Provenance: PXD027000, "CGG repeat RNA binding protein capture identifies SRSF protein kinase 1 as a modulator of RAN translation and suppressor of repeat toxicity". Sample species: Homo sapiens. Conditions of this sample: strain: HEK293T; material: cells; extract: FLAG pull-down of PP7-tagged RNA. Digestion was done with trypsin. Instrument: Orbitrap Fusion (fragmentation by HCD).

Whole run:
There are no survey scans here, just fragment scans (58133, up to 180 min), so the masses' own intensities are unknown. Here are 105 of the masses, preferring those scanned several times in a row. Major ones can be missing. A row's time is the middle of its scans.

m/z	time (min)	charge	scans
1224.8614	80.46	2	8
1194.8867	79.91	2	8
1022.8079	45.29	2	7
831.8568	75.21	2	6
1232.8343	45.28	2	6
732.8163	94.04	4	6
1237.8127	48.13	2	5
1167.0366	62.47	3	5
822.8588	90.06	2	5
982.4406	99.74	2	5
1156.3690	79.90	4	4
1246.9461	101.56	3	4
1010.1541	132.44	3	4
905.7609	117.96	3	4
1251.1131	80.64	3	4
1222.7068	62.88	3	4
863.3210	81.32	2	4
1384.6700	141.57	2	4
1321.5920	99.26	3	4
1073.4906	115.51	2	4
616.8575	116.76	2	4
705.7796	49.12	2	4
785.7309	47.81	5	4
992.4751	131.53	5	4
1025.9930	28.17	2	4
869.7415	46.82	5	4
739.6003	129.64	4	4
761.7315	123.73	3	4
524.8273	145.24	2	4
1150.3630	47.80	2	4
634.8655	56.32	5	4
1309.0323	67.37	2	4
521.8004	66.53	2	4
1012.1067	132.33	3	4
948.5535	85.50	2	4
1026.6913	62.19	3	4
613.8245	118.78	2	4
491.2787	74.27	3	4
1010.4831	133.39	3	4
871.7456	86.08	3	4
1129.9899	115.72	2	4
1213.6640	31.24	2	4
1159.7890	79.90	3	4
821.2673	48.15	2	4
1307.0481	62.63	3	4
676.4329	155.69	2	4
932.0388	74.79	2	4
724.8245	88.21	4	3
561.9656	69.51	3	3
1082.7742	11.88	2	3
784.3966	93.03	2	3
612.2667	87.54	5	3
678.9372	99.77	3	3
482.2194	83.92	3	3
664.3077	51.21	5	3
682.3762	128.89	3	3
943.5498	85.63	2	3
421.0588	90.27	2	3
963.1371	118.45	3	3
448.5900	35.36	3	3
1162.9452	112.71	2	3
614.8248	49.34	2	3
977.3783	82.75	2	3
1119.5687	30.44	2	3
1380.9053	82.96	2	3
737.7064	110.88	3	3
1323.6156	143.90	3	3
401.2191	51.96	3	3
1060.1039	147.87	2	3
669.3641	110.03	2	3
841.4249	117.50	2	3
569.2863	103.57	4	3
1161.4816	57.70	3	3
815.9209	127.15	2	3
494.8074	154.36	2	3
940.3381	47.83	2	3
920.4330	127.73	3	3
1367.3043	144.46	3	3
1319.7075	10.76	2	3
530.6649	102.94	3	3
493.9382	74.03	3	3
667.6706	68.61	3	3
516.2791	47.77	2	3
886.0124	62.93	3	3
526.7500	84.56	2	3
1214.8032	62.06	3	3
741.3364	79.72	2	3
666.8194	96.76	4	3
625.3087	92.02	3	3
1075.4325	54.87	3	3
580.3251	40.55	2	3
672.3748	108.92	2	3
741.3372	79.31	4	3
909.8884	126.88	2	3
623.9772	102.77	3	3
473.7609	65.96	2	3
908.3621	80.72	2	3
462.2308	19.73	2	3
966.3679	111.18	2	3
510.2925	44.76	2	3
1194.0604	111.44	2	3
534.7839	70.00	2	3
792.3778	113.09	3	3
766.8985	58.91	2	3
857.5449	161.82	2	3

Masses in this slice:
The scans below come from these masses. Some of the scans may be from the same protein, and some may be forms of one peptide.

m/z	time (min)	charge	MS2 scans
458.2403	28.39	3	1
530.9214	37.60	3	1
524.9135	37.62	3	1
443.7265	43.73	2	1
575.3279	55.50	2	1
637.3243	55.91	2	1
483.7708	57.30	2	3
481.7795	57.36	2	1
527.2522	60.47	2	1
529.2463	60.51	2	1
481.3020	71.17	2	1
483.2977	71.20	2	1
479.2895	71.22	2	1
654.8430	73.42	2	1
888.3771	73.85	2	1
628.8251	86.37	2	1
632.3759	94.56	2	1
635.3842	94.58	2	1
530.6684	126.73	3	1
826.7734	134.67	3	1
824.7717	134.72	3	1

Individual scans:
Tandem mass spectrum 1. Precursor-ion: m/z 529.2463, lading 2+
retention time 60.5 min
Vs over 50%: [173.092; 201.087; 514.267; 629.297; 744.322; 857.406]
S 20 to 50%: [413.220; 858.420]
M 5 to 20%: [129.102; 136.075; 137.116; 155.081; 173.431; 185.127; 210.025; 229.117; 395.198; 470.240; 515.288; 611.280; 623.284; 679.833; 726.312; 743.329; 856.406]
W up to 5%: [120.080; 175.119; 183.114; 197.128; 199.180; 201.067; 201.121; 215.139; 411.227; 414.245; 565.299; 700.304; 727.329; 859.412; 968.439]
Best candidate: AELDDTPMR[Label:13C(6)15N(4)]
How sure: confident
From: Splicing factor, proline- and glutamine-rich (SFPQ, P23246)
Peaks accounted for: 185.127 y1, 413.220 y3, 514.267 y4, 629.297 y5, 744.322 y6, 857.406 y7, 201.087 b2, 611.280 y5-18, 726.312 y6-18, 968.439 y8-18, 173.092 a2, 201.121 internal LD-28, 229.117 internal LD

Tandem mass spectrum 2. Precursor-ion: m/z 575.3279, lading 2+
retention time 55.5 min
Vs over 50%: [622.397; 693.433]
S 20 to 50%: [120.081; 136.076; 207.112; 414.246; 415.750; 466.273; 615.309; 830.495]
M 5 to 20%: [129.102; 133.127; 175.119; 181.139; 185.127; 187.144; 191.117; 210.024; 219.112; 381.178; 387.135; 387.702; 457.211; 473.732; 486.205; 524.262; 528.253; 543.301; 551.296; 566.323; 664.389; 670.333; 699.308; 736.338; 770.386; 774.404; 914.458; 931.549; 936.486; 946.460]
Best candidate: FATHAAALSVR[Label:13C(6)]
How sure: confident
From: Splicing factor, proline- and glutamine-rich (SFPQ, P23246)
Peaks accounted for: 181.139 y1, 622.397 y6, 693.433 y7, 830.495 y8, 415.750 y8^2, 931.549 y9, 466.273 y9^2, 219.112 b2, 528.253 b5, 670.333 b7, 191.117 a2, 566.323 p-18^2, 185.127 internal AL, 120.081 F immonium

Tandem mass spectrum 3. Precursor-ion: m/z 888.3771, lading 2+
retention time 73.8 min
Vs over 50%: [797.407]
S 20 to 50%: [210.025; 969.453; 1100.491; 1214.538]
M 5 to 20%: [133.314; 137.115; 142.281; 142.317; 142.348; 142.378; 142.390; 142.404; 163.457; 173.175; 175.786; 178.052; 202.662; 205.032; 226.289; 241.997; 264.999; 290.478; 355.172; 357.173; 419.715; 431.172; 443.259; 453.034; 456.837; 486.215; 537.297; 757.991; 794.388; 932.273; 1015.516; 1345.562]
Best candidate: MGGGGAMNMGDPYGSGGQK[Label:2H(4)]
How sure: fairly confident
From: Splicing factor, proline- and glutamine-rich (SFPQ, P23246)
Peaks accounted for: 537.297 y6, 797.407 y8, 969.453 y10, 1100.491 y11, 1214.538 y12, 1345.562 y13, 431.172 b6

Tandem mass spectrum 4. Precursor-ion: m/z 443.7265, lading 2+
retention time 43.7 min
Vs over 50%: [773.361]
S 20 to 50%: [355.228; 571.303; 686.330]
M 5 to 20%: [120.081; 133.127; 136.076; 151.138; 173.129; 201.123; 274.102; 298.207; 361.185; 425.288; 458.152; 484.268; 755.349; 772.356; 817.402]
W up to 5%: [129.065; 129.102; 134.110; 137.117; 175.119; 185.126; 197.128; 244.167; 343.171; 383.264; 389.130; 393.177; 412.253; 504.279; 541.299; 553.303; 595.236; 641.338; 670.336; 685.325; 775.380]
Best candidate: ISDSEGFK[Label:2H(4)]
How sure: confident
From: Splicing factor, proline- and glutamine-rich (SFPQ, P23246)
Peaks accounted for: 151.138 y1, 298.207 y2, 355.228 y3, 484.268 y4, 571.303 y5, 686.330 y6, 773.361 y7, 201.123 b2, 133.127 y1-18, 134.110 y1-17, 755.349 y7-18, 173.129 a2, 274.102 internal SEG, 389.130 internal DSEG, 120.081 F immonium

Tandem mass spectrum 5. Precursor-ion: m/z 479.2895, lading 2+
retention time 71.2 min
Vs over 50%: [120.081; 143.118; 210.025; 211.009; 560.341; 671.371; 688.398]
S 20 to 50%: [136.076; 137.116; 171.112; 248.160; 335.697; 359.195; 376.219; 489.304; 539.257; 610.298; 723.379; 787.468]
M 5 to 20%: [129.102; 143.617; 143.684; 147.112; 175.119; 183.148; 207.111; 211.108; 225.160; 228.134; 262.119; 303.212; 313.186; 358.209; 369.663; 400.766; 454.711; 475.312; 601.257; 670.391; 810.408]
Best candidate: GLVQALQTK
How sure: confident
From: Fatty acid synthase (FASN, P49327)
Peaks accounted for: 147.112 y1, 248.160 y2, 376.219 y3, 489.304 y4, 560.341 y5, 688.398 y6, 787.468 y7, 171.112 b2, 129.102 y1-18, 358.209 y3-18, 359.195 y3-17, 670.391 y6-18, 671.371 y6-17, 335.697 y6-18^2, 143.118 a2, 228.134 internal VQ, 313.186 internal QAL
Likely co-fragmented peptide: FSIASNYR, 2+, precursor 479.24. Ions: 175.119 y1, 539.257 y4, 610.298 y5, 723.379 y6, 810.408 y7

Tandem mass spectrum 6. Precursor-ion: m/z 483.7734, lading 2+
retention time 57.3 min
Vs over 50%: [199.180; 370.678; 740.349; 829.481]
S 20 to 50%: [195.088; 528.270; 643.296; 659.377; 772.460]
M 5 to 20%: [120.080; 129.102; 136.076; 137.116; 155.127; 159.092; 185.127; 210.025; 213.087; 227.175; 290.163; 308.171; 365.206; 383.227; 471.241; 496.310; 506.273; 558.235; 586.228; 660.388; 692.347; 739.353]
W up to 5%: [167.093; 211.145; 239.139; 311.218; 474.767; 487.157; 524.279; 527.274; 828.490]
Best candidate: HGLYLPTR[Label:13C(6)15N(4)]
How sure: confident
From: Fatty acid synthase (FASN, P49327)
Peaks accounted for: 185.127 y1, 383.227 y3, 496.310 y4, 659.377 y5, 772.460 y6, 829.481 y7, 195.088 b2, 308.171 b3, 471.241 b4, 290.163 b3-18, 167.093 a2, 474.767 p-18^2, 136.076 Y immonium

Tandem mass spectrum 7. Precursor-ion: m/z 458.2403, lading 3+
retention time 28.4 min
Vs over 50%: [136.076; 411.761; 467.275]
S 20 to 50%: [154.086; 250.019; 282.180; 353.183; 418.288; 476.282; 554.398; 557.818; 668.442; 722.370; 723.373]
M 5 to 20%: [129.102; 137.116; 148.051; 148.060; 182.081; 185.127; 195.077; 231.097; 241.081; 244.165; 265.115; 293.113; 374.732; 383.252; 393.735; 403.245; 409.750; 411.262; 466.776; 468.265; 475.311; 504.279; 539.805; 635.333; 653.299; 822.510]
Best candidate: EEYEGPNK[Label:13C(6)15N(2)]K[Label:13C(6)15N(2)]PR[Label:13C(6)15N(4)]
How sure: confident
From: Splicing factor, proline- and glutamine-rich (SFPQ, P23246)
Peaks accounted for: 185.127 y1, 282.180 y2, 418.288 y3, 554.398 y4, 668.442 y5, 383.252 y6^2, 822.510 y7, 411.761 y7^2, 476.282 y8^2, 557.818 y9^2, 403.245 y7-17^2, 467.275 y8-18^2, 241.081 b2-18, 231.097 a2, 293.113 internal EY, 136.076 Y immonium

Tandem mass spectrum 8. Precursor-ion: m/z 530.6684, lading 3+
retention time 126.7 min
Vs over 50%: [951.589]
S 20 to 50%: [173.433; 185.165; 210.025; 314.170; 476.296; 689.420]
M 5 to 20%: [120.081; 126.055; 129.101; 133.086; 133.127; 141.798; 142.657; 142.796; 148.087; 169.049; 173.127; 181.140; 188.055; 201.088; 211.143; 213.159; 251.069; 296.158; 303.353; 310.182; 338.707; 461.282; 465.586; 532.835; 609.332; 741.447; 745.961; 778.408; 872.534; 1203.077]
Best candidate: VLEALLPLK[Label:2H(4)]GLEER[Label:13C(6)]
How sure: confident
From: Fatty acid synthase (FASN, P49327)
Peaks accounted for: 181.140 y1, 310.182 y2, 609.332 y5, 741.447 y6, 951.589 y8, 476.296 y8^2, 532.835 y9^2, 689.420 y12^2, 745.961 y13^2, 213.159 b2, 296.158 y5-18^2, 185.165 a2, 201.088 internal EA, 211.143 internal LP, 314.170 internal LEA

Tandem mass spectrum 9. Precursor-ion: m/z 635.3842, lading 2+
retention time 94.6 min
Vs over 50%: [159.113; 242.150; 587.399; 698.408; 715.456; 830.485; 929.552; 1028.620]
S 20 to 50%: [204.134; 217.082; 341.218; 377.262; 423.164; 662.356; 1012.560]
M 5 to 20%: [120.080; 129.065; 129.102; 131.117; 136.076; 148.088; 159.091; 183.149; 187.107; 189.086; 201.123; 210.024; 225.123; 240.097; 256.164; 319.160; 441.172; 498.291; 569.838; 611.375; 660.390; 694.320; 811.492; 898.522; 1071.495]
Best candidate: LQVVDQPLPVR[Label:13C(6)]
How sure: confident
From: Fatty acid synthase (FASN, P49327)
Peaks accounted for: 377.262 y3, 587.399 y5, 715.456 y6, 830.485 y7, 929.552 y8, 1028.620 y9, 242.150 b2, 341.218 b3, 569.838 y10-18^2, 225.123 b2-17

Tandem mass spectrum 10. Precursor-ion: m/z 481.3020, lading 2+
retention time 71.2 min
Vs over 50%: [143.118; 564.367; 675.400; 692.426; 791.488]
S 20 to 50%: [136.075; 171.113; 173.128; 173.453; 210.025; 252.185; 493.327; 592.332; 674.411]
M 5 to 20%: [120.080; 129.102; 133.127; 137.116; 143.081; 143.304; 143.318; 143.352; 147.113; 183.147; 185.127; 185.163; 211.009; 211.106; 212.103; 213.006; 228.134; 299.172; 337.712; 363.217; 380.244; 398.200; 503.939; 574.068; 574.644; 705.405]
Compared with scan 5, the neutral mass is about 4.03 Da heavier. The peaks in common include that scan's b2. Shifted by that mass: that scan's y2 to 252.185, y3 to 380.244, y4 to 493.327, y5 to 564.367, y6 to 692.426.
Best candidate: GLVQALQTK[Label:2H(4)]
How sure: confident
From: Fatty acid synthase (FASN, P49327)
Peaks accounted for: 252.185 y2, 380.244 y3, 493.327 y4, 564.367 y5, 692.426 y6, 791.488 y7, 171.113 b2, 133.127 y1-18, 363.217 y3-17, 674.411 y6-18, 675.400 y6-17, 337.712 y6-18^2, 143.118 a2, 185.127 internal AL, 228.134 internal VQ, 299.172 internal VQA

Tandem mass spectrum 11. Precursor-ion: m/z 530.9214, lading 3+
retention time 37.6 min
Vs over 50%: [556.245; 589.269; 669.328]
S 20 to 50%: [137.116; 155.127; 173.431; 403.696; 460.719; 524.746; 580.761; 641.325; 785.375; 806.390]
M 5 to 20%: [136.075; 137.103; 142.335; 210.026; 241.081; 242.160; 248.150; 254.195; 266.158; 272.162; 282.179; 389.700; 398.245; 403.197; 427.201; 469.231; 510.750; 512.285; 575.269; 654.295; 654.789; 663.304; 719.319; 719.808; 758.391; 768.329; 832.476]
Best candidate: R[Label:13C(6)15N(4)]MEELHNQEMQK[Label:13C(6)15N(2)]
How sure: confident
From: Splicing factor, proline- and glutamine-rich (SFPQ, P23246)
Peaks accounted for: 155.127 y1, 785.375 y6, 427.201 b3, 556.245 b4, 669.328 b5, 806.390 b6, 403.696 b6^2, 460.719 b7^2, 524.746 b8^2, 589.269 b9^2, 654.789 b10^2, 137.116 y1-18, 266.158 y2-17, 654.295 y5-17, 580.761 b9-17^2

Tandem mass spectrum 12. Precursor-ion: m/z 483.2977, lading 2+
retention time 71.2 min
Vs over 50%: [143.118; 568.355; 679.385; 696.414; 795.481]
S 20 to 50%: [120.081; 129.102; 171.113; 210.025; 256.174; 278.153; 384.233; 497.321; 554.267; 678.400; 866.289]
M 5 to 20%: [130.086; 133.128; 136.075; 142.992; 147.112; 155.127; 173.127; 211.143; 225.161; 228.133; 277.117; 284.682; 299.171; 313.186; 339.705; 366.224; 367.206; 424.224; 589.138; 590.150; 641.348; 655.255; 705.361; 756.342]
Against scan 5, this peptide measures about 8.02 Da heavier. The peaks in common include that scan's b2. Moved by the same mass: scan 5's y1 to 155.127, y2 to 256.174, y3 to 384.233, y4 to 497.321, y5 to 568.355.
Best candidate: GLVQALQTK[Label:13C(6)15N(2)]
How sure: confident
From: Fatty acid synthase (FASN, P49327)
Peaks accounted for: 155.127 y1, 256.174 y2, 384.233 y3, 497.321 y4, 568.355 y5, 284.682 y5^2, 696.414 y6, 795.481 y7, 171.113 b2, 366.224 y3-18, 367.206 y3-17, 678.400 y6-18, 679.385 y6-17, 339.705 y6-18^2, 143.118 a2, 228.133 internal VQ, 299.171 internal VQA, 313.186 internal QAL

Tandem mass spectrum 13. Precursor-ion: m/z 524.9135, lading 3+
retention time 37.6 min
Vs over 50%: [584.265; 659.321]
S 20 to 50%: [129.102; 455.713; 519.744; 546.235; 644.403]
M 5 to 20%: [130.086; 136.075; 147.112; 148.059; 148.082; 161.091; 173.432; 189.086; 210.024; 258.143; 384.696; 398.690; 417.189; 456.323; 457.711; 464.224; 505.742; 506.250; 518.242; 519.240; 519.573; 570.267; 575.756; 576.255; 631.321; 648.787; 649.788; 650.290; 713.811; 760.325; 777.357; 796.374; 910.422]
Best candidate: RMEELHNQEMQK
How sure: confident
From: Splicing factor, proline- and glutamine-rich (SFPQ, P23246)
Peaks accounted for: 147.112 y1, 777.357 y6, 457.711 y7^2, 417.189 b3, 546.235 b4, 659.321 b5, 796.374 b6, 398.690 b6^2, 910.422 b7, 455.713 b7^2, 519.744 b8^2, 584.265 b9^2, 649.788 b10^2, 713.811 b11^2, 129.102 y1-18, 130.086 y1-17, 258.143 y2-17, 760.325 y6-17, 505.742 y8-17^2, 570.267 y9-17^2, 575.756 b9-17^2, 518.242 a4, 631.321 a5, 519.240 p-17^3, 519.573 p-17^3 isotope, 576.255 b9-17^2 isotope, 650.290 b10^2 isotope

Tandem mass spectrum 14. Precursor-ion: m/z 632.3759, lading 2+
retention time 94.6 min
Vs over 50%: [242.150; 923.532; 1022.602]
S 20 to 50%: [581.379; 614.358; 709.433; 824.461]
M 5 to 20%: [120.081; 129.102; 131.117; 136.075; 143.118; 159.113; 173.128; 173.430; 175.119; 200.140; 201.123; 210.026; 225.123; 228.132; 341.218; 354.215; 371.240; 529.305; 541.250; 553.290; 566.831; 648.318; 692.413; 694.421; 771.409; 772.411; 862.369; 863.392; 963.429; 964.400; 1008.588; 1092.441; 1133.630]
Relative to scan 9, this peptide measures about 6.02 Da lighter. The peaks in common include that scan's b2 and b3. Shifted by that mass: scan 9's y3 to 371.240, y5 to 581.379, y6 to 709.433, y7 to 824.461, y8 to 923.532.
Best candidate: LQVVDQPLPVR
How sure: confident
From: Fatty acid synthase (FASN, P49327)
Peaks accounted for: 175.119 y1, 371.240 y3, 581.379 y5, 709.433 y6, 824.461 y7, 923.532 y8, 1022.602 y9, 242.150 b2, 341.218 b3, 354.215 y3-17, 692.413 y6-17, 1133.630 y10-17, 566.831 y10-18^2, 225.123 b2-17

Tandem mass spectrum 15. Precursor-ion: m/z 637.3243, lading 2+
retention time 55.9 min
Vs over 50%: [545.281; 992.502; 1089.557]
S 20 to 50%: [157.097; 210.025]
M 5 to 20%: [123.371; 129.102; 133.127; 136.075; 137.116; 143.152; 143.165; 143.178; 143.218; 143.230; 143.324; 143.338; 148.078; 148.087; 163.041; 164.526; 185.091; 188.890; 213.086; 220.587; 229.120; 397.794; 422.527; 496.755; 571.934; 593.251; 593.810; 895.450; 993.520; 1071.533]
Best candidate: SPPPGMGLNQNR[Label:13C(6)]
How sure: fairly confident
From: Splicing factor, proline- and glutamine-rich (SFPQ, P23246)
Peaks accounted for: 895.450 y8, 992.502 y9, 496.755 y9^2, 1089.557 y10, 545.281 y10^2, 593.810 y11^2, 185.091 b2, 157.097 a2

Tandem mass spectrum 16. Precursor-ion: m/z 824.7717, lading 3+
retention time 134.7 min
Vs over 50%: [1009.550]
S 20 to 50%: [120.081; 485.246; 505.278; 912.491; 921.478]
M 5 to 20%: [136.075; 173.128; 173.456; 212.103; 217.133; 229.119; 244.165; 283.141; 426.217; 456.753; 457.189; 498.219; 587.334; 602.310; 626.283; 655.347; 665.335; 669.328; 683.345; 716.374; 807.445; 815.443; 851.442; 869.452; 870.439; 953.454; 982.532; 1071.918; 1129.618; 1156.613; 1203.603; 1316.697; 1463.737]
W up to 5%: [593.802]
Best candidate: LHLSGIDANPNALFPPVEFPAPR
How sure: fairly confident
From: Fatty acid synthase (FASN, P49327)
Peaks accounted for: 587.334 y5, 716.374 y6, 815.443 y7, 912.491 y8, 456.753 y8^2, 1009.550 y9, 505.278 y9^2, 1156.613 y10, 807.445 b8, 921.478 b9, 1203.603 b12, 602.310 b12^2, 1316.697 b13, 1463.737 b14, 217.133 b4-18^2, 593.802 b12-17^2, 212.103 internal NP, 229.119 internal ID, 283.141 internal ANP, 120.081 F immonium

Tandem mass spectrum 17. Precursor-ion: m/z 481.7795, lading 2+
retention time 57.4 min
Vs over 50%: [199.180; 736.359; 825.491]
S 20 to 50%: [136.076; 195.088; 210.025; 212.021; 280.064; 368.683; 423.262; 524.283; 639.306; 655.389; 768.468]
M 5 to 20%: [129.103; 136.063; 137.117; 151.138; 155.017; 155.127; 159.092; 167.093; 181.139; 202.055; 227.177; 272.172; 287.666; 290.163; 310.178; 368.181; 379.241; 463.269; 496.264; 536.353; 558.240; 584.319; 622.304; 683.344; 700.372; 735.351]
Relative to scan 6, the neutral mass is about 3.99 Da lighter. Shared peaks include scan 6's b2. Shifted by that mass: that scan's y1 to 181.139, y3 to 379.241, y5 to 655.389, y6 to 768.468, y7 to 825.491.
Best candidate: HGLYLPTR[Label:13C(6)]
How sure: confident
From: Fatty acid synthase (FASN, P49327)
Peaks accounted for: 181.139 y1, 379.241 y3, 655.389 y5, 768.468 y6, 825.491 y7, 195.088 b2, 584.319 b5, 290.163 b3-18, 167.093 a2, 136.076 Y immonium

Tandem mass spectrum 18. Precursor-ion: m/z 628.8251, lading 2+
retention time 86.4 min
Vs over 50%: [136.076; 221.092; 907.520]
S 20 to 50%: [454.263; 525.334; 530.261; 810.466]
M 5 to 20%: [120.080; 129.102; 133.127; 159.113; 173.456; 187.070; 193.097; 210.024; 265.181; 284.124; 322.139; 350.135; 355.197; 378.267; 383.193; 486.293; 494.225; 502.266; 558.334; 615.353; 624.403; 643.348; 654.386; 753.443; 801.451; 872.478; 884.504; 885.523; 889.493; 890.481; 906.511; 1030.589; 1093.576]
Best candidate: YGEPGEVFINK[Label:2H(4)]
How sure: confident
From: Splicing factor, proline- and glutamine-rich (SFPQ, P23246)
Peaks accounted for: 265.181 y2, 378.267 y3, 525.334 y4, 624.403 y5, 753.443 y6, 810.466 y7, 907.520 y8, 454.263 y8^2, 1093.576 y10, 221.092 b2, 350.135 b3, 133.127 y1-18, 193.097 a2, 322.139 a3, 187.070 internal GE, 284.124 internal GEP, 383.193 internal PGEV, 530.261 internal PGEVF, 643.348 internal PGEVFI, 120.080 F immonium, 136.076 Y immonium

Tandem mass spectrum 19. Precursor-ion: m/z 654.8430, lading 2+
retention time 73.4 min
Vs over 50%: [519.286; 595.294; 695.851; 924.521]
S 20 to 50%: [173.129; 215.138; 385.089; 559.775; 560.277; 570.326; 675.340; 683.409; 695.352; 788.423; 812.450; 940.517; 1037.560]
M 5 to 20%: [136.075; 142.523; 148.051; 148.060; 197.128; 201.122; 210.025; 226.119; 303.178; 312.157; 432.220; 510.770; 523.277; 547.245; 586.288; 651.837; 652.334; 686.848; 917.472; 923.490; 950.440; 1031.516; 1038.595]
Best candidate: VGDPQELNGITR[Label:13C(6)15N(4)]
How sure: fairly confident
From: Fatty acid synthase (FASN, P49327)
Peaks accounted for: 570.326 y5, 683.409 y6, 812.450 y7, 940.517 y8, 1037.560 y9, 519.286 y9^2, 923.490 y8-17, 510.770 y9-17^2

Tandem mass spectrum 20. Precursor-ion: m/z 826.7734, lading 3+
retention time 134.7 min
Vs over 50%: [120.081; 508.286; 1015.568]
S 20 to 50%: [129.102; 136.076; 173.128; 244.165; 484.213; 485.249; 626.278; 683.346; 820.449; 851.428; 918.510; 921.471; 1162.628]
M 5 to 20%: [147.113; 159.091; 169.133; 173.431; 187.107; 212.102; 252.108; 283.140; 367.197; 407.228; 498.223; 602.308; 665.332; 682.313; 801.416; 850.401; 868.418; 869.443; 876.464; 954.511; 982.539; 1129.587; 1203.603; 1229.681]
Against scan 16, the neutral mass is about 6.01 Da heavier. Shared peaks include that scan's b9, b12 and b12^2. Moved by the same mass: that scan's y8 to 918.510, y9 to 1015.568, y10 to 1162.628.
Best candidate: LHLSGIDANPNALFPPVEFPAPR[Label:13C(6)]
How sure: leaning
From: Fatty acid synthase (FASN, P49327), if the peptide is right
Peaks accounted for: 918.510 y8, 1015.568 y9, 1162.628 y10, 508.286 b5, 921.471 b9, 1203.603 b12, 602.308 b12^2, 283.140 internal ANP, 120.081 F immonium

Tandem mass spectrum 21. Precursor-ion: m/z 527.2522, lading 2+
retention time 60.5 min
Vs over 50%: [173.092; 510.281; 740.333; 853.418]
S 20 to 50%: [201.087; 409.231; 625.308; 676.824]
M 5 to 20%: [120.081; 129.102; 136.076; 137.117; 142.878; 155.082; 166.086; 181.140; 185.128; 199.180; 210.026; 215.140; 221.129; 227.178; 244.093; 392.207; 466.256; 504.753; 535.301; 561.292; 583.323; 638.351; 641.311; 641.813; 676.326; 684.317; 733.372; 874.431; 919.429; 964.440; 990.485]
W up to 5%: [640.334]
Against scan 1, this peptide measures about 3.99 Da lighter. The peaks in common include scan 1's b2. Shifted by that mass: that scan's y1 to 181.140, y3 to 409.231, y4 to 510.281, y5 to 625.308, y6 to 740.333.
Best candidate: AELDDTPMR[Label:13C(6)]
How sure: confident
From: Splicing factor, proline- and glutamine-rich (SFPQ, P23246)
Peaks accounted for: 181.140 y1, 409.231 y3, 510.281 y4, 625.308 y5, 740.333 y6, 853.418 y7, 201.087 b2, 392.207 y3-17, 173.092 a2

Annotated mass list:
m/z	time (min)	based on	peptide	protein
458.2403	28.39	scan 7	EEYEGPNK[Label:13C(6)15N(2)]K[Label:13C(6)15N(2)]PR[Label:13C(6)15N(4)]	SFPQ
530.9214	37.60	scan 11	R[Label:13C(6)15N(4)]MEELHNQEMQK[Label:13C(6)15N(2)]	SFPQ
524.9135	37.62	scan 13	RMEELHNQEMQK	SFPQ
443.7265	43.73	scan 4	ISDSEGFK[Label:2H(4)]	SFPQ
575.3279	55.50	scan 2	FATHAAALSVR[Label:13C(6)]	SFPQ
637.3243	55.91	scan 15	SPPPGMGLNQNR[Label:13C(6)]	SFPQ
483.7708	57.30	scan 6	HGLYLPTR[Label:13C(6)15N(4)]	FASN
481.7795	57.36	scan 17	HGLYLPTR[Label:13C(6)]	FASN
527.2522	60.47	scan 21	AELDDTPMR[Label:13C(6)]	SFPQ
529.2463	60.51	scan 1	AELDDTPMR[Label:13C(6)15N(4)]	SFPQ
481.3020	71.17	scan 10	GLVQALQTK[Label:2H(4)]	FASN
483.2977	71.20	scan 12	GLVQALQTK[Label:13C(6)15N(2)]	FASN
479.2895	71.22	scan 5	GLVQALQTK	FASN
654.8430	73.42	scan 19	VGDPQELNGITR[Label:13C(6)15N(4)]	FASN
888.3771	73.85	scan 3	MGGGGAMNMGDPYGSGGQK[Label:2H(4)]	SFPQ
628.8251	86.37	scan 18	YGEPGEVFINK[Label:2H(4)]	SFPQ
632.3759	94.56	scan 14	LQVVDQPLPVR	FASN
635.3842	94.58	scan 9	LQVVDQPLPVR[Label:13C(6)]	FASN
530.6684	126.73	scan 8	VLEALLPLK[Label:2H(4)]GLEER[Label:13C(6)]	FASN
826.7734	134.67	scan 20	LHLSGIDANPNALFPPVEFPAPR[Label:13C(6)] (uncertain)	FASN, if the peptide is right
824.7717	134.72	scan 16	LHLSGIDANPNALFPPVEFPAPR	FASN

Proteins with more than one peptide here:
- Scans 1, 2, 3, 4, 7, 11, 13, 15, 18 and 21: 8 peptides of Splicing factor, proline- and glutamine-rich (SFPQ, P23246). These scans cover residues 33-44, 272-279, 320-330, 350-358, 366-376, 548-559, 612-630 and 696-706 of its 707 residues.
- Scans 5, 6, 8, 9, 10, 12, 14, 16, 17 and 19: 6 peptides of Fatty acid synthase (FASN, P49327). These scans cover residues 299-310, 374-384, 803-825, 1044-1051, 1143-1151 and 2383-2396 of its 2511 residues. Scan 20 may belong here too.